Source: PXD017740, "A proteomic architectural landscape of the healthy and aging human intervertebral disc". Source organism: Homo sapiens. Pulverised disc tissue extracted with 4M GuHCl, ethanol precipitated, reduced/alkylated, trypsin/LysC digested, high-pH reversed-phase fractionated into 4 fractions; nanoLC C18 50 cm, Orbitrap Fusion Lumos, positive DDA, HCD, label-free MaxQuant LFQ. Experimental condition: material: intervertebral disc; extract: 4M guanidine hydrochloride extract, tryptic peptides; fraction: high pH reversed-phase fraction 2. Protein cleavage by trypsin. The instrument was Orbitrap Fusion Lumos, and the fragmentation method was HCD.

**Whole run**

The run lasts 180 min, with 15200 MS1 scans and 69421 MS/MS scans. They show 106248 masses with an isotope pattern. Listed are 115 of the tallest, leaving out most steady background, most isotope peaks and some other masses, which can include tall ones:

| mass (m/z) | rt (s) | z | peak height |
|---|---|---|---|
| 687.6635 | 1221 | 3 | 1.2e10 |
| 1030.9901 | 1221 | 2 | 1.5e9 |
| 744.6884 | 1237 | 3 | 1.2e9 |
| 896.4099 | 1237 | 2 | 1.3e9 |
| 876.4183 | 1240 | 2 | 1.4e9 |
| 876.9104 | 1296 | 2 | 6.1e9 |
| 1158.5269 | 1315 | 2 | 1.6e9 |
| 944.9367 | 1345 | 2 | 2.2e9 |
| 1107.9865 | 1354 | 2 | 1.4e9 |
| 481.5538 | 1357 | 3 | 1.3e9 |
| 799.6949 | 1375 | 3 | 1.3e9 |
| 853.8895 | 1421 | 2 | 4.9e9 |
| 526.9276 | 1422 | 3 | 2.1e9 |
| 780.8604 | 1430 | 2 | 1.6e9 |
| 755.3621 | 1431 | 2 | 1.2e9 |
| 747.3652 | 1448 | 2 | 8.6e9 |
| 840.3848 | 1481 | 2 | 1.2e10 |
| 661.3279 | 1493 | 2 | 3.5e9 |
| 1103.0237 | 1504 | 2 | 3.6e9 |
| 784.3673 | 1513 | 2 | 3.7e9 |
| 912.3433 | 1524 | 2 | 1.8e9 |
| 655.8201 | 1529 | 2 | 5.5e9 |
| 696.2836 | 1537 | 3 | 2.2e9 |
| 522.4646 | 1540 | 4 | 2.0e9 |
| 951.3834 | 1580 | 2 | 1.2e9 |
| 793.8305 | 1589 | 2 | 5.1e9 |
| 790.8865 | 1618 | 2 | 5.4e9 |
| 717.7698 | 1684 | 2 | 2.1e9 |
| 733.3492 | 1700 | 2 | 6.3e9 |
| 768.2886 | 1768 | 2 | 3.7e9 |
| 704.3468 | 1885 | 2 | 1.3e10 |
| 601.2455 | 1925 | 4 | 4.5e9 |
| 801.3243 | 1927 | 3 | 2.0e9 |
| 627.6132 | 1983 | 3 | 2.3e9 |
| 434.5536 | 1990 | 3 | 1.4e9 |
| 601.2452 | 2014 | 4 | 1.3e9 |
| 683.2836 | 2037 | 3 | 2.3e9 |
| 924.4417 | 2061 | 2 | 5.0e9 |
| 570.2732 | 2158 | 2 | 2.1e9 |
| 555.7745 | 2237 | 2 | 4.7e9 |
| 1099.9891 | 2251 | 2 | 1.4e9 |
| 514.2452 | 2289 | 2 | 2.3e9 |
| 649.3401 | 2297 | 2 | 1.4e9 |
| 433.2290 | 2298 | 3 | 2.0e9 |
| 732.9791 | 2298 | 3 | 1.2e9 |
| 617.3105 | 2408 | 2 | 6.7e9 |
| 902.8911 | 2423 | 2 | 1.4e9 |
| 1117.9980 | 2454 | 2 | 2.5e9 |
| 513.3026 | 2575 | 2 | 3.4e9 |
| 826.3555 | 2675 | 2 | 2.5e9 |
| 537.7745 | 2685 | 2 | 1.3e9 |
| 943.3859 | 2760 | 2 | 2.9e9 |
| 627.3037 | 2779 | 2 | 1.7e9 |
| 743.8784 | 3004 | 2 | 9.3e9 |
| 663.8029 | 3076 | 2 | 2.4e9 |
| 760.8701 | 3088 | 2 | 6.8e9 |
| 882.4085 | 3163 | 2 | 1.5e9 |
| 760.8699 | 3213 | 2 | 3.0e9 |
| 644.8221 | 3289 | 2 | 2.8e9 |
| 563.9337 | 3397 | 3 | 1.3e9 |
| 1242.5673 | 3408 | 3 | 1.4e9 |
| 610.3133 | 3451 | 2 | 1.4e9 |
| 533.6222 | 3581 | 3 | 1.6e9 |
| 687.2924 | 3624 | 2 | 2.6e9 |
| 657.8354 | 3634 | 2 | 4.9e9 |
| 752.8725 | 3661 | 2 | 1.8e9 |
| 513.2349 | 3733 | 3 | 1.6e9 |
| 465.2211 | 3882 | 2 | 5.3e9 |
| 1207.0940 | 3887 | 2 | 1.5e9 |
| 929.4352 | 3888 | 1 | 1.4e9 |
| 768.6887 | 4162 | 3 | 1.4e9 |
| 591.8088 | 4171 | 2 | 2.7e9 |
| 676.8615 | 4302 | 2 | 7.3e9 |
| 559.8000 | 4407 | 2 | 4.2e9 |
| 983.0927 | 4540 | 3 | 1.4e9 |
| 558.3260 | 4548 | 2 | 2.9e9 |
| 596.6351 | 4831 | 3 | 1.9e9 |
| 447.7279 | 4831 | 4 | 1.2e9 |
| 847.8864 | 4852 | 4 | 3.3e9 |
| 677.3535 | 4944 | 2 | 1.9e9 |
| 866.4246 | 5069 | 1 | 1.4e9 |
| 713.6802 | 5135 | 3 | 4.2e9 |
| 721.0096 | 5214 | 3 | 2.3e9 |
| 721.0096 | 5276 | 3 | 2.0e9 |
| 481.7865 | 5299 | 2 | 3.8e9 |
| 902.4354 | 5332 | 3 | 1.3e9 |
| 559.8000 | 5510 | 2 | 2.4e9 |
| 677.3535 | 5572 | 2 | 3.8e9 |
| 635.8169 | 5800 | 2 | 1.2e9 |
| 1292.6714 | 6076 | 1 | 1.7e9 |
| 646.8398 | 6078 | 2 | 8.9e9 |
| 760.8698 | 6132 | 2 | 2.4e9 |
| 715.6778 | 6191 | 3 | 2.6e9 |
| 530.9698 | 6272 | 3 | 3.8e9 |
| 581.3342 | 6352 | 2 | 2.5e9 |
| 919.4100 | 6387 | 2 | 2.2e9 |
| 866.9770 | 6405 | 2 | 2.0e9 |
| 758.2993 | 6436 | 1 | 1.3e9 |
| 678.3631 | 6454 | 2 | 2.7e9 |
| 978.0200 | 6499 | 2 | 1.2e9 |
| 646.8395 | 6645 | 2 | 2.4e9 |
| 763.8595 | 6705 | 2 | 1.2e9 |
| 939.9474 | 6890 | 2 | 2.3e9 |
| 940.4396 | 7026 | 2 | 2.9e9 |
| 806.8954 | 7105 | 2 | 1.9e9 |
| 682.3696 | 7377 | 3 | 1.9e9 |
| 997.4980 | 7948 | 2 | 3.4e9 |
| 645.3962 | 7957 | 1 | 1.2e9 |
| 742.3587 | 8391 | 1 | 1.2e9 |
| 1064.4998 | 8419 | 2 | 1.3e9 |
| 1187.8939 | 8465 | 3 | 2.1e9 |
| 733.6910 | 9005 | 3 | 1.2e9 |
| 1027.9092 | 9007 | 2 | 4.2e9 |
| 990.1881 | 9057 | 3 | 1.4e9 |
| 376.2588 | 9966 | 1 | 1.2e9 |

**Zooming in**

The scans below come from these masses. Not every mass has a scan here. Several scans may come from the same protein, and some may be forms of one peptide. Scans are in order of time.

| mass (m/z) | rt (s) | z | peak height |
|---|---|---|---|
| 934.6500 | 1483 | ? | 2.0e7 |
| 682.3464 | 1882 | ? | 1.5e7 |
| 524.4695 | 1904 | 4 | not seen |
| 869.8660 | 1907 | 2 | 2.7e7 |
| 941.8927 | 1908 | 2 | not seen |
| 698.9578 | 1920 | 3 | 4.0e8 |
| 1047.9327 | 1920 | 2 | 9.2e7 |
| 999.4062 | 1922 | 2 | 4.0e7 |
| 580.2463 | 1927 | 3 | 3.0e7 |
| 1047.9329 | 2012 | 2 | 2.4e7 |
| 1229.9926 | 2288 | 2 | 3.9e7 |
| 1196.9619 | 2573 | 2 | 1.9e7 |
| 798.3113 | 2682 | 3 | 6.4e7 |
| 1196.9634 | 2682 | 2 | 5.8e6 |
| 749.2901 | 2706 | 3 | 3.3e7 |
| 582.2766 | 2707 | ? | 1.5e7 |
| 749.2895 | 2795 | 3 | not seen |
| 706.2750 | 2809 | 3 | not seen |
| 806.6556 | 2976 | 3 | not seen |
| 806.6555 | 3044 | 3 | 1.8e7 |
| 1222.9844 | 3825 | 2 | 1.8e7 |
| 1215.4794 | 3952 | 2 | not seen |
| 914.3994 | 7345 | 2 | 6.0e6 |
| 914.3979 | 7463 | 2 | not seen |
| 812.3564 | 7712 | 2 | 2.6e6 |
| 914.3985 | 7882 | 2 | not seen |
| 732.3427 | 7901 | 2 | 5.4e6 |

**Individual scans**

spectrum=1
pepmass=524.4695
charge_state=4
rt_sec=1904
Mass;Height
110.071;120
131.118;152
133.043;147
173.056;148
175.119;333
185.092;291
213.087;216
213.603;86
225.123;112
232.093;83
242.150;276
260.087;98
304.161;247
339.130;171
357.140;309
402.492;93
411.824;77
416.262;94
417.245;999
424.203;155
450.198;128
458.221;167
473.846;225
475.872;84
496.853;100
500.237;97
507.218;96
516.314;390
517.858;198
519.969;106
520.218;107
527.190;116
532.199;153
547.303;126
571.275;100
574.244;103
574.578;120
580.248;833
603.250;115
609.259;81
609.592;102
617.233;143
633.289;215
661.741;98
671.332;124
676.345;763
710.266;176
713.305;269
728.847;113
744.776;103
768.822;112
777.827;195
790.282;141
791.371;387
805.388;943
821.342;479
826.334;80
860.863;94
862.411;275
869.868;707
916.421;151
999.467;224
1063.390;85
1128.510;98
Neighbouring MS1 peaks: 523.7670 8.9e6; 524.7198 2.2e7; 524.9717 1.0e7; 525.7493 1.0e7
Plausible peptides:
- PDGSPSEC[Carbamidomethyl]HEHADC[Carbamidomethyl]VLER	near certain
From: Cartilage oligomeric matrix protein (COMP, P49747)
Annotation:
mz,ion
110.071,imm H
133.043,imm C(cam)
173.056,DG internal
175.119,y1+
185.092,a2+
213.087,b2+
260.087,DGS internal
304.161,y2+
339.130,b4-H2O+
357.140,b4+
411.824,b11+++
417.245,y3+
473.846,b13+++
475.872,y11+++
500.237,y8++
516.314,y4+
519.969,precursor-H2O++++
520.218,precursor-NH3++++
527.190,b14+++
580.248,y14+++
609.259,y15+++
609.592,y15+++ 13C
617.233,b11++
633.289,y10++
676.345,y5+
710.266,b13++
713.305,y11++
768.822,y12-H2O++
777.827,y12++
790.282,b14++
791.371,y6+
821.342,y13++
860.863,y14-H2O++
862.411,y7+
869.868,y14++
999.467,y8+
1128.510,y9+

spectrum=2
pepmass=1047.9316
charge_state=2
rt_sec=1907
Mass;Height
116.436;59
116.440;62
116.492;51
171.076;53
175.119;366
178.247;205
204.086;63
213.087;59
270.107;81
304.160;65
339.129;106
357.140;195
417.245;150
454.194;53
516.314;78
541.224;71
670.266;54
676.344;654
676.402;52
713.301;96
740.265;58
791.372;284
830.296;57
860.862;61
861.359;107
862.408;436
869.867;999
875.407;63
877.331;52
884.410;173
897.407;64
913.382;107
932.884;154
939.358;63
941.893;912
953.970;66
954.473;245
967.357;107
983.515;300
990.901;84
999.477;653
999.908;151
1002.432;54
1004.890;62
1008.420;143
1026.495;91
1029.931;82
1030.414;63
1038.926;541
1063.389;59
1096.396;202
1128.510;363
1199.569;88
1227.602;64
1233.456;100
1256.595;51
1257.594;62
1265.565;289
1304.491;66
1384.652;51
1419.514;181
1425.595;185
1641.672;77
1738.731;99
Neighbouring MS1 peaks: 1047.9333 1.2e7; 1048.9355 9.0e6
The same neutral mass as scan 1, at another charge and at about the same time. Shared peaks include scan 1's y3+, y4+, y5+, y6+, y7+, y9+, y11++ and y14++.
Plausible peptides:
- PDGSPSEC[Carbamidomethyl]HEHADC[Carbamidomethyl]VLER	near certain
From: Cartilage oligomeric matrix protein (COMP, P49747)
Annotation:
mz,ion
175.119,y1+
213.087,b2+
270.107,b3+
304.160,y2+
339.129,b4-H2O+
357.140,b4+
417.245,y3+
454.194,b5+
516.314,y4+
541.224,b6+
670.266,b7+
676.344,y5+
713.301,y11++
740.265,PSEC[Carbamidomethyl]HE internal
791.372,y6+
830.296,b8+
860.862,y14-H2O++
861.359,y14-NH3++
862.408,y7+
869.867,y14++
913.382,y15++
932.884,y16-H2O++
939.358,a9+
941.893,y16++
967.357,b9+
990.901,y17-NH3++
1038.926,precursor-H2O++
1096.396,b10+
1128.510,y9+
1233.456,b11+
1265.565,y10+
1304.491,b12+
1419.514,b13+
1425.595,y11+
1641.672,y13+
1738.731,y14+

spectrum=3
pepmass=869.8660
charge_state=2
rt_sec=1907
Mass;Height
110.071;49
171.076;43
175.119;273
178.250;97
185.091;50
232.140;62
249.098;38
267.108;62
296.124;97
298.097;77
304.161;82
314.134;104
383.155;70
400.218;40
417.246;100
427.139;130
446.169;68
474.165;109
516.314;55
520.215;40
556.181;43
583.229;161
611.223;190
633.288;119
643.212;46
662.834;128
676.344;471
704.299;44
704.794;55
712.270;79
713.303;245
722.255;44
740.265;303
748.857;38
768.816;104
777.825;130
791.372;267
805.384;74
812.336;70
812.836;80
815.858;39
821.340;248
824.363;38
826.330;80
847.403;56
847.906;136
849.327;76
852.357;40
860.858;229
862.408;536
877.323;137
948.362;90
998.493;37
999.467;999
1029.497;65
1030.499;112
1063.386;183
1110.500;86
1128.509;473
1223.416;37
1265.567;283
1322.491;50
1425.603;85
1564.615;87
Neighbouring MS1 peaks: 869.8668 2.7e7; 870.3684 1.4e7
Relative to scan 2, the neutral mass is about 356.13 Da lighter. Shared peaks include that scan's y4+, y5+, y6+, y7+, y9+, y10+, y11+ and y11++. Shifted by that mass: scan 2's b6+ to 185.091 (b2+ here), b7+ to 314.134 (b3+ here), b8+ to 474.165 (b4+ here), b9+ to 611.223 (b5+ here), b10+ to 740.265 (b6+ here).
Plausible peptides:
- PSEC[Carbamidomethyl]HEHADC[Carbamidomethyl]VLER	near certain
From: Cartilage oligomeric matrix protein (COMP, P49747)
Annotation:
mz,ion
110.071,imm H
175.119,y1+
185.091,b2+
249.098,HE-H2O internal
267.108,HE internal
296.124,b3-H2O+
298.097,C[Carbamidomethyl]H internal
304.161,y2+
314.134,b3+
400.218,y3-NH3+
417.246,y3+
427.139,EC[Carbamidomethyl]H internal
446.169,a4+
474.165,b4+
516.314,y4+
556.181,EC[Carbamidomethyl]HE internal
583.229,a5+
611.223,b5+
633.288,y10++
676.344,y5+
704.299,y11-H2O++
704.794,y11-NH3++
712.270,a6+
713.303,y11++
722.255,b6-H2O+
740.265,b6+
768.816,y12-H2O++
777.825,y12++
791.372,y6+
812.336,y13-H2O++
812.836,y13-H2O++ 13C
821.340,y13++
849.327,a7+
860.858,precursor-H2O++
862.408,y7+
877.323,b7+
948.362,b8+
999.467,y8+
1063.386,b9+
1110.500,y9-H2O+
1128.509,y9+
1223.416,b10+
1265.567,y10+
1322.491,b11+
1425.603,y11+
1564.615,b13+

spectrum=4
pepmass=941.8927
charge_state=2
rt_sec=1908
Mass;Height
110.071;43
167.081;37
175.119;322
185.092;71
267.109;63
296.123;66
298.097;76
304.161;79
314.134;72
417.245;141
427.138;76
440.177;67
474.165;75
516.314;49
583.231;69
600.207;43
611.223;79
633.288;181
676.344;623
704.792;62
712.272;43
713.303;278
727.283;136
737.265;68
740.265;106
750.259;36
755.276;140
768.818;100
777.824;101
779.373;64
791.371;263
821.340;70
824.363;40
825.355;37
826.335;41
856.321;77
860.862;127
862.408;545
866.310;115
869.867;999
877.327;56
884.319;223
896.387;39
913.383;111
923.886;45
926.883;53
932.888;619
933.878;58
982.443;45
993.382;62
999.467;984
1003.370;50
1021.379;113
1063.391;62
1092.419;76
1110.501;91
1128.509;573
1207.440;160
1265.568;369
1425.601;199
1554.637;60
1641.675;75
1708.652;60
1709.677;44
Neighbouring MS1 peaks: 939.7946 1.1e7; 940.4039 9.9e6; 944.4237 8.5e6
Relative to scan 3, the neutral mass is about 144.05 Da heavier. Recurring here: scan 3's y8+, y9+, y10+, y10++, y11+, y11++, y12++ and y13++. Moved by the same mass: scan 3's b5+ to 755.276 (b7+ here), b6+ to 884.319 (b8+ here), b7+ to 1021.379 (b9+ here), b8+ to 1092.419 (b10+ here), b9+ to 1207.440 (b11+ here).
Plausible peptides:
- GSPSEC[Carbamidomethyl]HEHADC[Carbamidomethyl]VLER	near certain
From: Cartilage oligomeric matrix protein (COMP, P49747)
Annotation:
mz,ion
110.071,imm H
167.081,SP-H2O internal
175.119,y1+
185.092,SP internal
267.109,HE internal
296.123,PSE-H2O internal
298.097,C[Carbamidomethyl]H internal
304.161,y2+
314.134,PSE internal
417.245,y3+
427.138,EC[Carbamidomethyl]H internal
440.177,b5-H2O+
474.165,PSEC[Carbamidomethyl] internal
516.314,y4+
600.207,b6-H2O+
611.223,PSEC[Carbamidomethyl]H internal
633.288,y10++
676.344,y5+
704.792,y11-NH3++
713.303,y11++
727.283,a7+
737.265,b7-H2O+
740.265,PSEC[Carbamidomethyl]HE internal
755.276,b7+
768.818,y12-H2O++
777.824,y12++
791.371,y6+
821.340,y13++
856.321,a8+
860.862,y14-H2O++
862.408,y7+
866.310,b8-H2O+
869.867,y14++
884.319,b8+
913.383,y15++
932.888,precursor-H2O++
982.443,y8-NH3+
993.382,a9+
999.467,y8+
1003.370,b9-H2O+
1021.379,b9+
1092.419,b10+
1110.501,y9-H2O+
1128.509,y9+
1207.440,b11+
1265.568,y10+
1425.601,y11+
1554.637,y12+
1641.675,y13+

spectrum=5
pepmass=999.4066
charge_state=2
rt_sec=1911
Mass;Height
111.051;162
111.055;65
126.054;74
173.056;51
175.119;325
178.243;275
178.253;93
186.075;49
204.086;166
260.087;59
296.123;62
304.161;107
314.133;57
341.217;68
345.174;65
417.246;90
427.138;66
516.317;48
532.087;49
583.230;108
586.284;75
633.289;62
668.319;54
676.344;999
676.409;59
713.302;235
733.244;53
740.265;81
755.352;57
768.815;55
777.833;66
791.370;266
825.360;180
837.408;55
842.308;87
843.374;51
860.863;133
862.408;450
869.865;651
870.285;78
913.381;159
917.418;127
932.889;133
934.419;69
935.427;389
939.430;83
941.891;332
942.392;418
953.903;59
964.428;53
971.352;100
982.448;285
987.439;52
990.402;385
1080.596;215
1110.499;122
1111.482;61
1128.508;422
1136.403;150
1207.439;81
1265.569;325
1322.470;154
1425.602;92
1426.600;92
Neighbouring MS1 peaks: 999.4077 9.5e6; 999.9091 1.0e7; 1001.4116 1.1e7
Relative to scan 2, the neutral mass is about 97.05 Da lighter. Shared peaks include scan 2's y7+, y9+, y10+, y11+, y11++, y14++, y15++ and y16++. Shifted by that mass: scan 2's b3+ to 173.056 (b2+ here), b4+ to 260.087 (b3+ here), b8+ to 733.244 (b7+ here), b11+ to 1136.403 (b10+ here), b12+ to 1207.439 (b11+ here).
Plausible peptides:
- DGSPSEC[Carbamidomethyl]HEHADC[Carbamidomethyl]VLER	near certain
From: Cartilage oligomeric matrix protein (COMP, P49747)
Annotation:
mz,ion
173.056,b2+
175.119,y1+
260.087,b3+
296.123,PSE-H2O internal
304.161,y2+
314.133,PSE internal
417.246,y3+
427.138,EC[Carbamidomethyl]H internal
516.317,y4+
633.289,y10++
676.344,y5+
713.302,y11++
733.244,b7+
740.265,PSEC[Carbamidomethyl]HE internal
768.815,y12-H2O++
791.370,y6+
860.863,y14-H2O++
862.408,y7+
869.865,y14++
913.381,y15++
932.889,y16-H2O++
941.891,y16++
942.392,y16++ 13C
982.448,y8-NH3+
990.402,precursor-H2O++
1110.499,y9-H2O+
1111.482,y9-NH3+
1128.508,y9+
1136.403,b10+
1207.439,b11+
1265.569,y10+
1322.470,b12+
1425.602,y11+
1426.600,y11+ 13C

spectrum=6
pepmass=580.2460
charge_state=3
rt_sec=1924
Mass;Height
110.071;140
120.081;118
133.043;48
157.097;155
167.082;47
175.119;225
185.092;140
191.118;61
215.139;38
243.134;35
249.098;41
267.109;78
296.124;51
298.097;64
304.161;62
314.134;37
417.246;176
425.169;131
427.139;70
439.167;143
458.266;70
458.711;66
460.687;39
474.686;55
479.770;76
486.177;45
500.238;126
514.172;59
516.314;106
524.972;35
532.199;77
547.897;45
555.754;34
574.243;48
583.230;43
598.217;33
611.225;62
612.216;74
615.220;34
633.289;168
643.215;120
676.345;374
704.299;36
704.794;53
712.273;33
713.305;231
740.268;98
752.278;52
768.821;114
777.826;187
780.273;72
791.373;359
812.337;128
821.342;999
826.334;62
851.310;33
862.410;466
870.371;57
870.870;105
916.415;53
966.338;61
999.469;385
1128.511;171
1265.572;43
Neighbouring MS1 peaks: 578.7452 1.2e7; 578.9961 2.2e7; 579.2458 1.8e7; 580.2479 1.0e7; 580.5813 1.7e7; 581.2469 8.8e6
The same neutral mass as scan 3, in a different charge state and at about the same time. Shared peaks include scan 3's y7+, y8+, y9+, y10+, y10++, y11++, y12++ and y13++.
Plausible peptides:
- PSEC[Carbamidomethyl]HEHADC[Carbamidomethyl]VLER	near certain
From: Cartilage oligomeric matrix protein (COMP, P49747)
Annotation:
mz,ion
110.071,imm H
133.043,imm C(cam)
157.097,a2+
167.082,b2-H2O+
175.119,y1+
185.092,b2+
215.139,LE-CO internal
243.134,LE internal
249.098,HE-H2O internal
267.109,HE internal
296.124,b3-H2O+
298.097,C[Carbamidomethyl]H internal
304.161,y2+
314.134,b3+
417.246,y3+
427.139,EC[Carbamidomethyl]H internal
439.167,b7++
474.686,b8++
500.238,y8++
514.172,SEC[Carbamidomethyl]H internal
516.314,y4+
532.199,b9++
547.897,y13+++
555.754,y9-H2O++
574.243,precursor-H2O+++
583.230,a5+
611.225,b5+
612.216,b10++
633.289,y10++
676.345,y5+
704.299,y11-H2O++
704.794,y11-NH3++
712.273,a6+
713.305,y11++
740.268,b6+
768.821,y12-H2O++
777.826,y12++
791.373,y6+
812.337,y13-H2O++
821.342,y13++
862.410,y7+
999.469,y8+
1128.511,y9+
1265.572,y10+

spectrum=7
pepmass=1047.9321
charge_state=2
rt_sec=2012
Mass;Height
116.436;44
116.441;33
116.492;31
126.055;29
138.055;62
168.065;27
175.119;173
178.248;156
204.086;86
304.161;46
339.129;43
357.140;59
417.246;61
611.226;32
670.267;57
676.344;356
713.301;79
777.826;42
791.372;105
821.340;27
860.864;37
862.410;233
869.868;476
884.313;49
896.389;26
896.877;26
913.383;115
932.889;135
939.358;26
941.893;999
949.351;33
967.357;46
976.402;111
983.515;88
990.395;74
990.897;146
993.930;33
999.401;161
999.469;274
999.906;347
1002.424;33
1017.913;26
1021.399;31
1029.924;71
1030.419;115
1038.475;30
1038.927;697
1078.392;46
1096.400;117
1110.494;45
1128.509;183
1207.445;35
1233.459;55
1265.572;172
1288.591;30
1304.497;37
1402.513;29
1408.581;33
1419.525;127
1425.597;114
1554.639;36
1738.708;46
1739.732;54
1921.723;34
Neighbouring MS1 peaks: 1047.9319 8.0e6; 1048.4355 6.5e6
The same neutral mass as scan 1, in a different charge state, but 2 min later. The peaks in common include scan 1's y6+, y7+, y8+, y9+, y11++, y12++, y13++ and y14++.
Plausible peptides:
- PDGSPSEC[Carbamidomethyl]HEHADC[Carbamidomethyl]VLER	near certain
From: Cartilage oligomeric matrix protein (COMP, P49747)
Annotation:
mz,ion
175.119,y1+
304.161,y2+
339.129,b4-H2O+
357.140,b4+
417.246,y3+
611.226,PSEC[Carbamidomethyl]H internal
670.267,b7+
676.344,y5+
713.301,y11++
777.826,y12++
791.372,y6+
821.340,y13++
860.864,y14-H2O++
862.410,y7+
869.868,y14++
913.383,y15++
932.889,y16-H2O++
939.358,a9+
941.893,y16++
949.351,b9-H2O+
967.357,b9+
990.395,y17-H2O++
990.897,y17-NH3++
999.401,y17++
999.469,y8+
999.906,y17++ 13C
1038.927,precursor-H2O++
1078.392,b10-H2O+
1096.400,b10+
1110.494,y9-H2O+
1128.509,y9+
1233.459,b11+
1265.572,y10+
1304.497,b12+
1408.581,y11-NH3+
1419.525,b13+
1425.597,y11+
1554.639,y12+

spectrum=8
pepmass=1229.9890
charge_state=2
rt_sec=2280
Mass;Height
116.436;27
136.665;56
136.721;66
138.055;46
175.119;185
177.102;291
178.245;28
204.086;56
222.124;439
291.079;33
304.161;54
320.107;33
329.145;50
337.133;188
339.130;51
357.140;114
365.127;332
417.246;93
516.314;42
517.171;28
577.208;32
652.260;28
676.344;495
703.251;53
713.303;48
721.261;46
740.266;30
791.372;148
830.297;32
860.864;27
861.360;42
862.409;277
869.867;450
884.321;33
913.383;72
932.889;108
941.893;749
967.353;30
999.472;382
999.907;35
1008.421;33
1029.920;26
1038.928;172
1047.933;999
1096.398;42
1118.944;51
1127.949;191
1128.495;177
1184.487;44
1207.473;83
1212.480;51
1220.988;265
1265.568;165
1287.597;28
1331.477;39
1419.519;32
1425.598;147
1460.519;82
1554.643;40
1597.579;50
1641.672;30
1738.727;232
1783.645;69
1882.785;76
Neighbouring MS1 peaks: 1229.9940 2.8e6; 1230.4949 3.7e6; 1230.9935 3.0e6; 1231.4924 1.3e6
Relative to scan 7, this peptide measures about 364.11 Da heavier. The peaks in common include that scan's y8+, y10+, y11+, y11++, y12+, y14++, y15++ and y16++. Shifted by that mass: that scan's b4+ to 721.261 (b6+ here), b9+ to 1331.477 (b11+ here), b10+ to 1460.519 (b12+ here), b11+ to 1597.579 (b13+ here), b13+ to 1783.645 (b15+ here).
Plausible peptides:
- [Carbamidomethyl]-FC[Carbamidomethyl]PDGSPSEC[Carbamidomethyl]HEHADC[Carbamidomethyl]VLER	likely
From: Cartilage oligomeric matrix protein (COMP, P49747), if the peptide is right
Annotation:
mz,ion
175.119,y1+
177.102,a1+
304.161,y2+
329.145,GSPS internal
337.133,a2+
357.140,PDGS internal
365.127,b2+
417.246,y3+
516.314,y4+
577.208,b4+
676.344,y5+
703.251,b6-H2O+
713.303,y11++
721.261,b6+
740.266,PSEC[Carbamidomethyl]HE internal
791.372,y6+
860.864,y14-H2O++
861.360,y14-NH3++
862.409,y7+
869.867,y14++
913.383,y15++
932.889,y16-H2O++
941.893,y16++
999.472,y8+
1038.928,y18-H2O++
1047.933,y18++
1118.944,y19-H2O++
1127.949,y19++
1220.988,precursor-H2O++
1265.568,y10+
1331.477,b11+
1425.598,y11+
1460.519,b12+
1554.643,y12+
1597.579,b13+
1641.672,y13+
1738.727,y14+
1783.645,b15+
1882.785,y16+

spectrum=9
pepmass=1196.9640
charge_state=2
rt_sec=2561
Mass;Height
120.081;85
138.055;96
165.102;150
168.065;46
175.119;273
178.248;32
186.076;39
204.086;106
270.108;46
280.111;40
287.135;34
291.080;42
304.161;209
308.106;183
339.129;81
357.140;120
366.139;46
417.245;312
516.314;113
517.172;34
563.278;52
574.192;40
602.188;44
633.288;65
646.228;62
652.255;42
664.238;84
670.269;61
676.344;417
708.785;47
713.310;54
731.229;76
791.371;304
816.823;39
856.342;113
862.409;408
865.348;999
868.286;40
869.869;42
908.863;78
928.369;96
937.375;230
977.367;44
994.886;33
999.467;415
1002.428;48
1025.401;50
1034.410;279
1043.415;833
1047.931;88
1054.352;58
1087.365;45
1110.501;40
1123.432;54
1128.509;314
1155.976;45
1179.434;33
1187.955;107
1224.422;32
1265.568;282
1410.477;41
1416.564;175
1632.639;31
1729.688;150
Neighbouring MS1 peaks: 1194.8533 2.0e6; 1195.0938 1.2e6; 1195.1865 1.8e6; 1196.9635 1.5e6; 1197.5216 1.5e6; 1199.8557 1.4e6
Compared with scan 7, the neutral mass is about 298.06 Da heavier. The peaks in common include that scan's y2+, y3+, y5+, y6+, y7+, y8+, y9+ and y10+.
Plausible peptides:
- FC[Carbamidomethyl]PDGSPSEC[Trioxidation]HEHADC[Carbamidomethyl]VLER	very likely
From: Cartilage oligomeric matrix protein (COMP, P49747)
Annotation:
mz,ion
120.081,imm F
175.119,y1+
270.108,PDG internal
280.111,a2+
287.135,y2-NH3+
304.161,y2+
308.106,b2+
357.140,PDGS internal
417.245,y3+
516.314,y4+
602.188,PSEC[Trioxidation]H internal
633.288,y10++
646.228,b6-H2O+
664.238,b6+
676.344,y5+
708.785,y11++
731.229,PSEC[Trioxidation]HE internal
791.371,y6+
816.823,y13++
856.342,y14-H2O++
862.409,y7+
865.348,y14++
908.863,y15++
928.369,y16-H2O++
937.375,y16++
977.367,b9+
994.886,y17++
999.467,y8+
1034.410,y18-H2O++
1043.415,y18++
1110.501,y9-H2O+
1123.432,y19++
1128.509,y9+
1187.955,precursor-H2O++
1265.568,y10+
1416.564,y11+
1632.639,y13+
1729.688,y14+

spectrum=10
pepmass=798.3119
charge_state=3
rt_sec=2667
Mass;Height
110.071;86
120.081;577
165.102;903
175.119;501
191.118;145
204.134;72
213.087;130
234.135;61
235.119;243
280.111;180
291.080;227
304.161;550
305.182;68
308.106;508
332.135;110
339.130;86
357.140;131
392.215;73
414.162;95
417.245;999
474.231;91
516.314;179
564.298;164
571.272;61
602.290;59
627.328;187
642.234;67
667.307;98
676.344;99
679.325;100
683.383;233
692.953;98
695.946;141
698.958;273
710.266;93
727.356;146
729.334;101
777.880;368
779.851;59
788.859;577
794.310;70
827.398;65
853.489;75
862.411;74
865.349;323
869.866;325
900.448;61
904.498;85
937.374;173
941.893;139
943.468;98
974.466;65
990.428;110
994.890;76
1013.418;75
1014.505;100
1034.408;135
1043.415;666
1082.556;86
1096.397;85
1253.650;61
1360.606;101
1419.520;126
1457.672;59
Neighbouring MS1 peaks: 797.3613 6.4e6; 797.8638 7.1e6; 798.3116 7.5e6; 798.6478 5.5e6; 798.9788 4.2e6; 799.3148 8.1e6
Same neutral mass as scan 9, in a different charge state, but 2 min later. Recurring here: scan 9's y3+, y4+, y5+, y7+, y14++, y16++, y17++ and y18++.
Plausible peptides:
- FC[Carbamidomethyl]PDGSPSEC[Trioxidation]HEHADC[Carbamidomethyl]VLER	likely
From: Cartilage oligomeric matrix protein (COMP, P49747), if the peptide is right
Annotation:
mz,ion
110.071,imm H
120.081,imm F
175.119,y1+
213.087,PD internal
280.111,a2+
304.161,y2+
308.106,b2+
357.140,PDGS internal
417.245,y3+
516.314,y4+
676.344,y5+
695.946,y18+++
862.411,y7+
865.349,y14++
937.374,y16++
994.890,y17++
1034.408,y18-H2O++
1043.415,y18++

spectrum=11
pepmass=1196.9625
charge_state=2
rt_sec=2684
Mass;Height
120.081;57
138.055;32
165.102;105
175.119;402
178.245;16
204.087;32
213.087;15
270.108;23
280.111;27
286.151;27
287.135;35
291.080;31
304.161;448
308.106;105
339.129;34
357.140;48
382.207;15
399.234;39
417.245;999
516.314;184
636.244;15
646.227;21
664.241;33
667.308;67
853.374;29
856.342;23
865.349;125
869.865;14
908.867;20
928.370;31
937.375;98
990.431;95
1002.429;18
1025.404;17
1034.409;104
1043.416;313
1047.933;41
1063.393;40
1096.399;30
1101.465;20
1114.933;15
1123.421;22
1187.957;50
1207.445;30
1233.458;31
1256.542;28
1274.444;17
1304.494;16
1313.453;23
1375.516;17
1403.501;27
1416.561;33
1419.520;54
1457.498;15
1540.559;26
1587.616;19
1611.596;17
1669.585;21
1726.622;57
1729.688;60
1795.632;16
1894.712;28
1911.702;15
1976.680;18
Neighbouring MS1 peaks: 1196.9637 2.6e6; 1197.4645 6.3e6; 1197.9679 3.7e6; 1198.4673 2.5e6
The same precursor as scan 9, but 2 min later. A modification may sit on another residue here, which would move the fragments between the two sites. Shared peaks include that scan's y4+, y11+, y14+, y14++, y15++, y16++, y18++ and y19++.
Plausible peptides:
- FC[Carbamidomethyl]PDGSPSEC[Carbamidomethyl]HEHADC[Trioxidation]VLER	very likely
From: Cartilage oligomeric matrix protein (COMP, P49747)
Annotation:
mz,ion
120.081,imm F
175.119,y1+
213.087,PD internal
270.108,PDG internal
280.111,a2+
286.151,y2-H2O+
287.135,y2-NH3+
304.161,y2+
308.106,b2+
357.140,PDGS internal
399.234,y3-H2O+
417.245,y3+
516.314,y4+
636.244,a6+
646.227,b6-H2O+
664.241,b6+
667.308,y5+
853.374,y7+
856.342,y14-H2O++
865.349,y14++
908.867,y15++
928.370,y16-H2O++
937.375,y16++
990.431,y8+
1034.409,y18-H2O++
1043.416,y18++
1101.465,y9-H2O+
1123.421,y19++
1187.957,precursor-H2O++
1256.542,y10+
1403.501,b12+
1416.561,y11+
1540.559,b13+
1611.596,b14+
1726.622,b15+
1729.688,y14+
1976.680,b17+

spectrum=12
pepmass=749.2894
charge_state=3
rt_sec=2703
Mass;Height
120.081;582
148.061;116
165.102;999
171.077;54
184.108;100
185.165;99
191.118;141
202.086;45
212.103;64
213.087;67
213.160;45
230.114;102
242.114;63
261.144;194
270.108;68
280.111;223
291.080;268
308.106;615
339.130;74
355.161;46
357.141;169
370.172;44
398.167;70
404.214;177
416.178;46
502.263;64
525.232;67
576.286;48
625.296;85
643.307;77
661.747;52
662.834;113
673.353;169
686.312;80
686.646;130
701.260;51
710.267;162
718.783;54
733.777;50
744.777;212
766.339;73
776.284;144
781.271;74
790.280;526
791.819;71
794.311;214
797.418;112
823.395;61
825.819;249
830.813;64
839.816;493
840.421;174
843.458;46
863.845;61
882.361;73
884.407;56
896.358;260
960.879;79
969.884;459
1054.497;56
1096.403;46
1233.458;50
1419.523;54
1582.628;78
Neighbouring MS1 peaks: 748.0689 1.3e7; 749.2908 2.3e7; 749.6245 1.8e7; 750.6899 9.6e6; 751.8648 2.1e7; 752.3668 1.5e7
Relative to scan 11, the neutral mass is about 147.06 Da lighter. Shared peaks include that scan's b2+. Shifted by that mass, divided by the ion's charge: scan 11's y14+ to 1582.628 (y13+ here), y14++ to 791.819 (y13++ here), y16++ to 863.845 (y15++ here), y18++ to 969.884 (y17++ here).
Plausible peptides:
- FC[Carbamidomethyl]PDGSPSEC[Carbamidomethyl]HEHADC[Carbamidomethyl]VLE	very likely
From: Cartilage oligomeric matrix protein (COMP, P49747)
Annotation:
mz,ion
120.081,imm F
148.061,y1+
242.114,GSP internal
261.144,y2+
270.108,PDG internal
280.111,a2+
308.106,b2+
357.141,PDGS internal
791.819,y13++
863.845,y15++
960.879,y17-H2O++
969.884,y17++
1582.628,y13+

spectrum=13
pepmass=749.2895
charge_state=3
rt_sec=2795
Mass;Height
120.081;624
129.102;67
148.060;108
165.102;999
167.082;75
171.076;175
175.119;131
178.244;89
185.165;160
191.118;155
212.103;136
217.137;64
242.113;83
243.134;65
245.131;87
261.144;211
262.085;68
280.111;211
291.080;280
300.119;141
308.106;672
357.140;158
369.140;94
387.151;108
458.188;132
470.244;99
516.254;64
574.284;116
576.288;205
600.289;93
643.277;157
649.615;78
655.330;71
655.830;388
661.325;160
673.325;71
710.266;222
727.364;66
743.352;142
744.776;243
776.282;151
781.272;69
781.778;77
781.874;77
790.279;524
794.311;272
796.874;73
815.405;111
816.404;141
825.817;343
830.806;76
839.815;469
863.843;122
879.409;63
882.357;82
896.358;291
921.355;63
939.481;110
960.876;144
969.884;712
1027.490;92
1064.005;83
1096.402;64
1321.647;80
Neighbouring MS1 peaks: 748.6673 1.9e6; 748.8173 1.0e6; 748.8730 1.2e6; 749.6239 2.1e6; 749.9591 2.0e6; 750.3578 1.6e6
The same precursor as scan 12, but 2 min later. Recurring here: scan 12's b2+, y1+, y2+, y15++ and y17++.
Plausible peptides:
- FC[Carbamidomethyl]PDGSPSEC[Carbamidomethyl]HEHADC[Carbamidomethyl]VLE	very likely
From: Cartilage oligomeric matrix protein (COMP, P49747)
Annotation:
mz,ion
120.081,imm F
148.060,y1+
242.113,GSP internal
243.134,y2-H2O+
261.144,y2+
280.111,a2+
308.106,b2+
357.140,PDGS internal
387.151,b3-H2O+
863.843,y15++
921.355,y16++
960.876,y17-H2O++
969.884,y17++

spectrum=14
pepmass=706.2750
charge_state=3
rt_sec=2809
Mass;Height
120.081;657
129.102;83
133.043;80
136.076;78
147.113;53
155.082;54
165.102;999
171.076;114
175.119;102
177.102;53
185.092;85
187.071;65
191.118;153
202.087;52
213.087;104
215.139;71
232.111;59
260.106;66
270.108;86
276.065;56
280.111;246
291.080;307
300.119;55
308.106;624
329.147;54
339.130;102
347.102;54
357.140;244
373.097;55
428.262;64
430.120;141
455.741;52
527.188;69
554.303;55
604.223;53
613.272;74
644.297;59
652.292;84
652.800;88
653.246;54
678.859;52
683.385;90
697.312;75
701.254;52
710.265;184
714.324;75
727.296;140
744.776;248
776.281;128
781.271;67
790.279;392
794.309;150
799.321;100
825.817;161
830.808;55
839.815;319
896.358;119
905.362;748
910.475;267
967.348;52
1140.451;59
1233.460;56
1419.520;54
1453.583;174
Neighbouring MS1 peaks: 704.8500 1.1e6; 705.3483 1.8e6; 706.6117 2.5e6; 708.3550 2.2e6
Compared with scan 12, this peptide measures about 129.04 Da lighter. The peaks in common include that scan's b2+. Moved by the same mass, divided by the ion's charge: that scan's y13+ to 1453.583 (y12+ here), y13++ to 727.296 (y12++ here), y15++ to 799.321 (y14++ here), y17++ to 905.362 (y16++ here).
Plausible peptides:
- FC[Carbamidomethyl]PDGSPSEC[Carbamidomethyl]HEHADC[Carbamidomethyl]VL	very likely
From: Cartilage oligomeric matrix protein (COMP, P49747)
Annotation:
mz,ion
120.081,imm F
133.043,imm C(cam)
270.108,PDG internal
280.111,a2+
308.106,b2+
329.147,GSPS internal
347.102,ADC[Carbamidomethyl] internal
357.140,PDGS internal
714.324,y6+
727.296,y12++
799.321,y14++
896.358,y16-H2O++
905.362,y16++
1140.451,y9+
1453.583,y12+

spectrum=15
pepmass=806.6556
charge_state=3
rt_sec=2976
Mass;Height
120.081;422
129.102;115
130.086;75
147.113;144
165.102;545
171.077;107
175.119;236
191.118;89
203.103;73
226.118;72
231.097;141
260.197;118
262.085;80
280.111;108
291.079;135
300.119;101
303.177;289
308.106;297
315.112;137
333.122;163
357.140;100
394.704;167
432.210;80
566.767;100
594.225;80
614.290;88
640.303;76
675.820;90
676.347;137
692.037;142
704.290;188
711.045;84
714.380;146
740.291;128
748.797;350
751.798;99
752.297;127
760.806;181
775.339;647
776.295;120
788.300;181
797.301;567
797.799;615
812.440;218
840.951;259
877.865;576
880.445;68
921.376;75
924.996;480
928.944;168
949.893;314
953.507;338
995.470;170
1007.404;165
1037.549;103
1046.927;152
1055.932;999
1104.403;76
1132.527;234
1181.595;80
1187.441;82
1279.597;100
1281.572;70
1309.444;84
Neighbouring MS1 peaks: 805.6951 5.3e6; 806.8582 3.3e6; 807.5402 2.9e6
Plausible peptides:
- FC[Carbamidomethyl]PDGSP[Oxidation]SEC[Carbamidomethyl]HEHADC[Carbamidomethyl]VLER	long shot
- FC[Carbamidomethyl]PDGSPSEC[Carbamidomethyl]HEH[Oxidation]ADC[Carbamidomethyl]VLER	long shot
- FC[Carbamidomethyl]PDGSPSEC[Carbamidomethyl]H[Oxidation]EHADC[Carbamidomethyl]VLER	long shot
Positional isomers that this scan does not fully resolve.
From: Cartilage oligomeric matrix protein (COMP, P49747), if the peptide is right
Annotation (top candidate):
mz,ion
120.081,imm F
175.119,y1+
280.111,a2+
308.106,b2+
357.140,PDGS internal
676.347,y5+
704.290,y18+++
877.865,y14++
921.376,y15++
949.893,y16++
1007.404,y17++
1046.927,y18-H2O++
1055.932,y18++

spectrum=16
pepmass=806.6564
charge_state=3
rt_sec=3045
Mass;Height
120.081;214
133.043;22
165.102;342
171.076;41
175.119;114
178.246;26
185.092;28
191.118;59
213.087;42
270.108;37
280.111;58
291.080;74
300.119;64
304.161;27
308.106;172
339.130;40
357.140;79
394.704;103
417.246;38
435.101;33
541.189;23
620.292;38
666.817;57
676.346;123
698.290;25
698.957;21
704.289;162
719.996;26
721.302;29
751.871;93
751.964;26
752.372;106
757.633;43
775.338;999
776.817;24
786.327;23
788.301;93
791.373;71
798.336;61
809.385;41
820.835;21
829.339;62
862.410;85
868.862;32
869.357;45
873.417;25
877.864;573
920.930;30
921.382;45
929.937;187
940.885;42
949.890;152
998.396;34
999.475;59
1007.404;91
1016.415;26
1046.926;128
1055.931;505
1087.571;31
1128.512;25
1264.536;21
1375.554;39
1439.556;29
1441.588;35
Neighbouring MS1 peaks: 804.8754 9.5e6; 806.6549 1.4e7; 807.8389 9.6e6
Compared with scan 9, this peptide measures about 25.03 Da heavier. Recurring here: scan 9's y1+, y2+, y3+, y5+, y6+, y7+, y8+ and y9+. Moved by the same mass, divided by the ion's charge: that scan's y11+ to 1441.588, y11++ to 721.302, y13++ to 829.339, y14++ to 877.864, y15++ to 921.382.
Plausible peptides:
- FC[Carbamidomethyl]PDGSPSEC[Carbamidomethyl]H[Oxidation]EHADC[Carbamidomethyl]VLER	very likely
From: Cartilage oligomeric matrix protein (COMP, P49747)
Annotation:
mz,ion
120.081,imm F
133.043,imm C(cam)
175.119,y1+
185.092,SP internal
213.087,PD internal
270.108,PDG internal
280.111,a2+
304.161,y2+
308.106,b2+
357.140,PDGS internal
417.246,y3+
676.346,y5+
704.289,y18+++
721.302,y11++
757.633,y19+++
776.817,y12-H2O++
791.373,y6+
829.339,y13++
862.410,y7+
868.862,y14-H2O++
869.357,y14-NH3++
877.864,y14++
921.382,y15++
940.885,y16-H2O++
949.890,y16++
998.396,y17-H2O++
999.475,y8+
1007.404,y17++
1046.926,y18-H2O++
1055.931,y18++
1128.512,y9+
1264.536,y10-NH3+
1441.588,y11+

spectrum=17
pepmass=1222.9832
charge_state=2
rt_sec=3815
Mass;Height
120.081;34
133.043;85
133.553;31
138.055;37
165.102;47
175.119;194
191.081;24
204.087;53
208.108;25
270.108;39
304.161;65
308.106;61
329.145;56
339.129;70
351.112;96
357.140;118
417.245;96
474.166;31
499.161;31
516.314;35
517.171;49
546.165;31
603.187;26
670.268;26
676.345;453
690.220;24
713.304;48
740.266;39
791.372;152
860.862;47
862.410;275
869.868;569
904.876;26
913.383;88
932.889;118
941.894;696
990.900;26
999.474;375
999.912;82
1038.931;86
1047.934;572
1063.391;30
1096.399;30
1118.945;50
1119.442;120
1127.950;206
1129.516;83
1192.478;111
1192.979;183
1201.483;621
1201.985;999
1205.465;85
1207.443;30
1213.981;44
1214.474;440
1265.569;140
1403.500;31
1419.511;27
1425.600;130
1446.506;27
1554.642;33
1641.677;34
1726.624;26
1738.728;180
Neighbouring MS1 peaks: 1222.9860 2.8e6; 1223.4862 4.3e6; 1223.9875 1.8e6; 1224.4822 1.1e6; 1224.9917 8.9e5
Relative to scan 16, the neutral mass is about 27.00 Da heavier. The peaks in common include scan 16's y1+, y2+, y3+, y5+, y6+, y7+ and y8+.
Plausible peptides:
- [Carbamyl]-FC[Carbamidomethyl]PDGSPSEC[Carbamidomethyl]HEHADC[Carbamidomethyl]VLER	likely
From: Cartilage oligomeric matrix protein (COMP, P49747), if the peptide is right
Annotation:
mz,ion
120.081,imm F
133.043,imm C(cam)
175.119,y1+
191.081,b1+
270.108,PDG internal
304.161,y2+
329.145,GSPS internal
351.112,b2+
357.140,PDGS internal
417.245,y3+
474.166,PSEC[Carbamidomethyl] internal
516.314,y4+
676.345,y5+
713.304,y11++
740.266,PSEC[Carbamidomethyl]HE internal
791.372,y6+
860.862,y14-H2O++
862.410,y7+
869.868,y14++
904.876,y15-NH3++
913.383,y15++
932.889,y16-H2O++
941.894,y16++
990.900,y17-NH3++
999.474,y8+
1038.931,y18-H2O++
1047.934,y18++
1118.945,y19-H2O++
1119.442,y19-NH3++
1127.950,y19++
1213.981,precursor-H2O++
1214.474,precursor-NH3++
1265.569,y10+
1425.600,y11+
1446.506,b12+
1554.642,y12+
1641.677,y13+
1738.728,y14+

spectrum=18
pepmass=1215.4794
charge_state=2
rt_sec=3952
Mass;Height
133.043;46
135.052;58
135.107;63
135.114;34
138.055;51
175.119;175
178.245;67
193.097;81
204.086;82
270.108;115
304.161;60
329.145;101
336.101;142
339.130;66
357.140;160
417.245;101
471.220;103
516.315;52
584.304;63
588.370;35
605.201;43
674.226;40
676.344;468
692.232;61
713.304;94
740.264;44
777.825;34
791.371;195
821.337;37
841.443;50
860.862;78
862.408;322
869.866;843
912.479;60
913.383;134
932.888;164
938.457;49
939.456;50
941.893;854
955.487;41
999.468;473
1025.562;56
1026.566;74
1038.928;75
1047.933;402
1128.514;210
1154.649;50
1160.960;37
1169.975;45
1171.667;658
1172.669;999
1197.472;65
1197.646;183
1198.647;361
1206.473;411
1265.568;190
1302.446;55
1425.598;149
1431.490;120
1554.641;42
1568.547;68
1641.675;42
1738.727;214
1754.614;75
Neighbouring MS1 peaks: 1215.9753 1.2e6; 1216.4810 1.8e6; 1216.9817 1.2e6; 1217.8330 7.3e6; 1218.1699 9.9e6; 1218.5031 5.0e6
Relative to scan 16, this peptide measures about 12.00 Da heavier. Shared peaks include scan 16's y1+, y2+, y3+, y5+, y6+, y7+, y8+ and y9+.
Plausible peptides:
- [Formyl]-FC[Carbamidomethyl]PDGSPSEC[Carbamidomethyl]HEHADC[Carbamidomethyl]VLER	likely
From: Cartilage oligomeric matrix protein (COMP, P49747), if the peptide is right
Annotation:
mz,ion
133.043,imm C(cam)
175.119,y1+
270.108,PDG internal
304.161,y2+
329.145,GSPS internal
336.101,b2+
357.140,PDGS internal
417.245,y3+
516.315,y4+
605.201,b5+
674.226,b6-H2O+
676.344,y5+
692.232,b6+
713.304,y11++
740.264,PSEC[Carbamidomethyl]HE internal
777.825,y12++
791.371,y6+
821.337,y13++
860.862,y14-H2O++
862.408,y7+
869.866,y14++
913.383,y15++
932.888,y16-H2O++
941.893,y16++
999.468,y8+
1038.928,y18-H2O++
1047.933,y18++
1128.514,y9+
1206.473,precursor-H2O++
1265.568,y10+
1302.446,b11+
1425.598,y11+
1431.490,b12+
1554.641,y12+
1568.547,b13+
1641.675,y13+
1738.727,y14+
1754.614,b15+

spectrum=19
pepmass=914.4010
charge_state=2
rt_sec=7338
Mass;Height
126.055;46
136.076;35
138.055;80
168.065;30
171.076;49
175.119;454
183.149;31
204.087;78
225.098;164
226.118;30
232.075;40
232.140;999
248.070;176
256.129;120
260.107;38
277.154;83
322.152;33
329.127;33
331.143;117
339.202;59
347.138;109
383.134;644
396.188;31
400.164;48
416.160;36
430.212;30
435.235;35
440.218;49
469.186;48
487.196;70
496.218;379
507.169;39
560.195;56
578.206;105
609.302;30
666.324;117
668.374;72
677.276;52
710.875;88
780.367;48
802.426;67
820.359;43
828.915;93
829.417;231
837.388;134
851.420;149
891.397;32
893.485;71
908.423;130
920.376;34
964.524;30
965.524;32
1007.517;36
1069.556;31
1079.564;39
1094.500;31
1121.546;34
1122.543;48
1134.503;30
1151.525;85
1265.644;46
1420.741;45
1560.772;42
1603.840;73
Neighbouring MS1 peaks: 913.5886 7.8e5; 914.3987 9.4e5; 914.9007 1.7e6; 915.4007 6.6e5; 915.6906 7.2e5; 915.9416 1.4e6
Plausible peptides:
- SC[Carbamidomethyl]VC[Carbamidomethyl]AVGWAGNGILC[Trioxidation]GR	very likely
From: Cartilage oligomeric matrix protein (COMP, P49747)
Annotation:
mz,ion
175.119,y1+
232.075,C[Carbamidomethyl]A internal
232.140,y2+
248.070,b2+
260.107,C[Carbamidomethyl]V internal
329.127,b3-H2O+
331.143,VC[Carbamidomethyl]A internal
347.138,b3+
383.134,y3+
430.212,VC[Carbamidomethyl]AV internal
496.218,y4+
507.169,b4+
560.195,b5-H2O+
578.206,b5+
609.302,y5+
666.324,y6+
677.276,b6+
780.367,y7+
820.359,y8-NH3+
837.388,y8+
891.397,y9-NH3+
908.423,y9+
920.376,b8+
1094.500,y10+
1134.503,y11-NH3+
1151.525,y11+

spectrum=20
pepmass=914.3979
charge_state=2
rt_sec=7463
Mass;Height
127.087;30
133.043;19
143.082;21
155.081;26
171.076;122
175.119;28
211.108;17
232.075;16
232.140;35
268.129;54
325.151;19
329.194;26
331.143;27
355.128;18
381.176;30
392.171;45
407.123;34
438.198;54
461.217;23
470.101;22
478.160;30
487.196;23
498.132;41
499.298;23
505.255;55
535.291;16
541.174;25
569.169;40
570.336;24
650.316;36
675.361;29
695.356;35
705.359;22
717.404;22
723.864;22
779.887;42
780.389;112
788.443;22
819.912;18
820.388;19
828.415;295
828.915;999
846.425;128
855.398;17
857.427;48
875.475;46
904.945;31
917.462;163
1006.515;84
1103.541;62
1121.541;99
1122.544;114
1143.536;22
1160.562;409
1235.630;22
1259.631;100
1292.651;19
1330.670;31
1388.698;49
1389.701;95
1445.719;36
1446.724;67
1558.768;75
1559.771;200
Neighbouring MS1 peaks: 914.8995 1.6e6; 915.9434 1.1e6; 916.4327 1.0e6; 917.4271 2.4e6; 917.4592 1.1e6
Plausible peptides:
- SC[Trioxidation]VC[Carbamidomethyl]AVGWAGNGILC[Carbamidomethyl]GR	very likely
From: Cartilage oligomeric matrix protein (COMP, P49747)
Annotation:
mz,ion
133.043,imm C(cam)
175.119,y1+
232.140,y2+
331.143,VC[Carbamidomethyl]A internal
392.171,y3+
498.132,b4+
505.255,y4+
541.174,a5+
569.169,b5+
675.361,y6+
846.425,y8+
917.462,y9+
1103.541,y10+
1143.536,y11-NH3+
1160.562,y11+
1259.631,y12+
1330.670,y13+

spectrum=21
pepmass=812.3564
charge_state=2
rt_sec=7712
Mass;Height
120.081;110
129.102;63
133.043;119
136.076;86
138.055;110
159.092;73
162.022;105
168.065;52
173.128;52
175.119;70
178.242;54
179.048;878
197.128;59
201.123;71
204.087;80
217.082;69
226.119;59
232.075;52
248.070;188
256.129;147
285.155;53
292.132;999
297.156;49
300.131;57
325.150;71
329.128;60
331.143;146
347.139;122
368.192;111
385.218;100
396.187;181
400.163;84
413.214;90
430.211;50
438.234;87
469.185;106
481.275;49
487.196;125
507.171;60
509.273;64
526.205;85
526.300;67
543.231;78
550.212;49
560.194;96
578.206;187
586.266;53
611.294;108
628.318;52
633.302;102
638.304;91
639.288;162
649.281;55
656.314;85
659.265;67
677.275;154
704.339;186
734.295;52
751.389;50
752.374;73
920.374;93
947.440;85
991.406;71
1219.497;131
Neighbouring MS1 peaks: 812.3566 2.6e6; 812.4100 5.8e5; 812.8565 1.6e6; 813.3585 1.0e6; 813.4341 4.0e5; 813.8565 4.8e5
Against scan 19, the neutral mass is about 204.09 Da lighter. Shared peaks include that scan's b2+, b3+, b4+, b5+, b6+ and b8+. Shifted by that mass: scan 19's y3+ to 179.048 (y1+ here), y4+ to 292.132 (y2+ here), y8+ to 633.302 (y6+ here), y9+ to 704.339 (y7+ here), y11+ to 947.440 (y9+ here).
Plausible peptides:
- SC[Carbamidomethyl]VC[Carbamidomethyl]AVGWAGNGILC[Carbamidomethyl]	near certain
From: Cartilage oligomeric matrix protein (COMP, P49747)
Annotation:
mz,ion
133.043,imm C(cam)
159.092,imm W
179.048,y1+
232.075,C[Carbamidomethyl]A internal
248.070,b2+
285.155,NGI internal
292.132,y2+
300.131,AGNG internal
329.128,b3-H2O+
331.143,VC[Carbamidomethyl]A internal
347.139,b3+
430.211,VC[Carbamidomethyl]AV internal
507.171,b4+
550.212,a5+
560.194,b5-H2O+
578.206,b5+
633.302,y6+
649.281,a6+
659.265,b6-H2O+
677.275,b6+
704.339,y7+
734.295,b7+
920.374,b8+
947.440,y9+
991.406,b9+
1219.497,b12+

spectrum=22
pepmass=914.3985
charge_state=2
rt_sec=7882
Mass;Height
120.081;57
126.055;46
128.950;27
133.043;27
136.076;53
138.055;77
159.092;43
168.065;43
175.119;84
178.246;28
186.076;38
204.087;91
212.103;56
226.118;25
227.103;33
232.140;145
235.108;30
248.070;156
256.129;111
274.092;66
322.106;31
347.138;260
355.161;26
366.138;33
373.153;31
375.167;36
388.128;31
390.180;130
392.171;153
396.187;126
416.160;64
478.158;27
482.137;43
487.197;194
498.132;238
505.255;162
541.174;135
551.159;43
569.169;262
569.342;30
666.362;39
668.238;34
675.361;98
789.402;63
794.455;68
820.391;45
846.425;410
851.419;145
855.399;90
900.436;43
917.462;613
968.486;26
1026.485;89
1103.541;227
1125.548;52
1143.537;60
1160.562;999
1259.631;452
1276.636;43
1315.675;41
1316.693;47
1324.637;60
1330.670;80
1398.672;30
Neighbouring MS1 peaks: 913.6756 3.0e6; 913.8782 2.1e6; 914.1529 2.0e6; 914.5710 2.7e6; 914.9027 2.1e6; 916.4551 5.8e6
Same precursor as scan 20, but 7 min later. A modification may sit on another residue here, which would move the fragments between the two sites. The peaks in common include that scan's y4+, y6+, y8+, y9+, y10+, y11+, y12+ and y13+.
Plausible peptides:
- SC[Carbamidomethyl]VC[Trioxidation]AVGWAGNGILC[Carbamidomethyl]GR	very likely
From: Cartilage oligomeric matrix protein (COMP, P49747)
Annotation:
mz,ion
133.043,imm C(cam)
159.092,imm W
175.119,y1+
232.140,y2+
248.070,b2+
322.106,VC[Trioxidation]A internal
347.138,b3+
392.171,y3+
482.137,C[Carbamidomethyl]VC[Trioxidation]A internal
498.132,b4+
505.255,y4+
541.174,a5+
551.159,b5-H2O+
569.169,b5+
668.238,b6+
675.361,y6+
789.402,y7+
846.425,y8+
900.436,y9-NH3+
917.462,y9+
1103.541,y10+
1143.537,y11-NH3+
1160.562,y11+
1259.631,y12+
1330.670,y13+

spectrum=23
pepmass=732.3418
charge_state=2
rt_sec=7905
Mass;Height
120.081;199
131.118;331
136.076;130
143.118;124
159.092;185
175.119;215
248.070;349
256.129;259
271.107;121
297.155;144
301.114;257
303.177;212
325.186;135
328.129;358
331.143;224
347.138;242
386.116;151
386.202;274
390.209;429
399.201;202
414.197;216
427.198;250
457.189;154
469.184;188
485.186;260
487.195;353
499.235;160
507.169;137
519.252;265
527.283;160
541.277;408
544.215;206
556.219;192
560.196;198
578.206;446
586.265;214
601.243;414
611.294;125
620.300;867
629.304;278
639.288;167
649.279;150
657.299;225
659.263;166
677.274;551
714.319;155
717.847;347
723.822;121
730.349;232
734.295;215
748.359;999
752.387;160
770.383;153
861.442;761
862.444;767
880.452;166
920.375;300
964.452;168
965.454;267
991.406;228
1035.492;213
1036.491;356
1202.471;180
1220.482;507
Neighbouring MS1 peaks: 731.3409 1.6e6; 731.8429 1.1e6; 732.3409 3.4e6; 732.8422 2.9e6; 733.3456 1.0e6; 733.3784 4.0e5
Against scan 21, this peptide measures about 160.03 Da lighter. Recurring here: that scan's b2+, b3+, b4+, b5+, b6+, b7+, b8+ and b9+.
Plausible peptides:
- SC[Carbamidomethyl]VC[Carbamidomethyl]AVGWAGNGIL	near certain
From: Cartilage oligomeric matrix protein (COMP, P49747)
Annotation:
mz,ion
159.092,imm W
248.070,b2+
331.143,VC[Carbamidomethyl]A internal
347.138,b3+
507.169,b4+
527.283,y6-NH3+
560.196,b5-H2O+
578.206,b5+
649.279,a6+
659.263,b6-H2O+
677.274,b6+
723.822,precursor-NH3++
734.295,b7+
770.383,y8-NH3+
920.375,b8+
991.406,b9+
1202.471,b12-NH3+

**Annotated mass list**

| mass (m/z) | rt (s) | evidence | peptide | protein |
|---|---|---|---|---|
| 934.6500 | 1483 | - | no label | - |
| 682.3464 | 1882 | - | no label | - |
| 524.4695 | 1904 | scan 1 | PDGSPSEC[Carbamidomethyl]HEHADC[Carbamidomethyl]VLER | COMP |
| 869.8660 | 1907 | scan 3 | PSEC[Carbamidomethyl]HEHADC[Carbamidomethyl]VLER | COMP |
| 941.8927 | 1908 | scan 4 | GSPSEC[Carbamidomethyl]HEHADC[Carbamidomethyl]VLER | COMP |
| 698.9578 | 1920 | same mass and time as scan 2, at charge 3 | PDGSPSEC[Carbamidomethyl]HEHADC[Carbamidomethyl]VLER | COMP |
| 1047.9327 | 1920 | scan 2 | PDGSPSEC[Carbamidomethyl]HEHADC[Carbamidomethyl]VLER | COMP |
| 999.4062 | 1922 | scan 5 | DGSPSEC[Carbamidomethyl]HEHADC[Carbamidomethyl]VLER | COMP |
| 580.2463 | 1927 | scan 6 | PSEC[Carbamidomethyl]HEHADC[Carbamidomethyl]VLER | COMP |
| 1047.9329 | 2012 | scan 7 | PDGSPSEC[Carbamidomethyl]HEHADC[Carbamidomethyl]VLER | COMP |
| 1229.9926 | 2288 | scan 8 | [Carbamidomethyl]-FC[Carbamidomethyl]PDGSPSEC[Carbamidomethyl]HEHADC[Carbamidomethyl]VLER (uncertain) | COMP, if the peptide is right |
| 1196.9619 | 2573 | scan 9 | FC[Carbamidomethyl]PDGSPSEC[Trioxidation]HEHADC[Carbamidomethyl]VLER | COMP |
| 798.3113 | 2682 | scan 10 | FC[Carbamidomethyl]PDGSPSEC[Trioxidation]HEHADC[Carbamidomethyl]VLER (uncertain) | COMP, if the peptide is right |
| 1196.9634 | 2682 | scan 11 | FC[Carbamidomethyl]PDGSPSEC[Carbamidomethyl]HEHADC[Trioxidation]VLER | COMP |
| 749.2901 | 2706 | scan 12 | FC[Carbamidomethyl]PDGSPSEC[Carbamidomethyl]HEHADC[Carbamidomethyl]VLE | COMP |
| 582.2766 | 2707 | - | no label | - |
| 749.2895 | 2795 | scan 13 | FC[Carbamidomethyl]PDGSPSEC[Carbamidomethyl]HEHADC[Carbamidomethyl]VLE | COMP |
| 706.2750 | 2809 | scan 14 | FC[Carbamidomethyl]PDGSPSEC[Carbamidomethyl]HEHADC[Carbamidomethyl]VL | COMP |
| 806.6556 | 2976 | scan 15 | FC[Carbamidomethyl]PDGSP[Oxidation]SEC[Carbamidomethyl]HEHADC[Carbamidomethyl]VLER (only a guess) | COMP, if the peptide is right |
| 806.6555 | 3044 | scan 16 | FC[Carbamidomethyl]PDGSPSEC[Carbamidomethyl]H[Oxidation]EHADC[Carbamidomethyl]VLER | COMP |
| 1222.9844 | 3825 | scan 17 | [Carbamyl]-FC[Carbamidomethyl]PDGSPSEC[Carbamidomethyl]HEHADC[Carbamidomethyl]VLER (uncertain) | COMP, if the peptide is right |
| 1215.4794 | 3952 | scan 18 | [Formyl]-FC[Carbamidomethyl]PDGSPSEC[Carbamidomethyl]HEHADC[Carbamidomethyl]VLER (uncertain) | COMP, if the peptide is right |
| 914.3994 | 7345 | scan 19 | SC[Carbamidomethyl]VC[Carbamidomethyl]AVGWAGNGILC[Trioxidation]GR | COMP |
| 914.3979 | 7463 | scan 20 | SC[Trioxidation]VC[Carbamidomethyl]AVGWAGNGILC[Carbamidomethyl]GR | COMP |
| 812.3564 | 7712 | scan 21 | SC[Carbamidomethyl]VC[Carbamidomethyl]AVGWAGNGILC[Carbamidomethyl] | COMP |
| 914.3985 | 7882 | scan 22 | SC[Carbamidomethyl]VC[Trioxidation]AVGWAGNGILC[Carbamidomethyl]GR | COMP |
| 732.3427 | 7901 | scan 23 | SC[Carbamidomethyl]VC[Carbamidomethyl]AVGWAGNGIL | COMP |

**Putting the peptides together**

- Scans 1, 2, 3, 4, 5, 6, 7, 9, 11, 12, 13, 14, 16, 19, 20, 21, 22 and 23: 10 peptides of Cartilage oligomeric matrix protein (COMP, P49747). These scans cover residues 228-247 and 252-268 of its 757 residues. Scans 8, 10, 15, 17 and 18 may belong here too.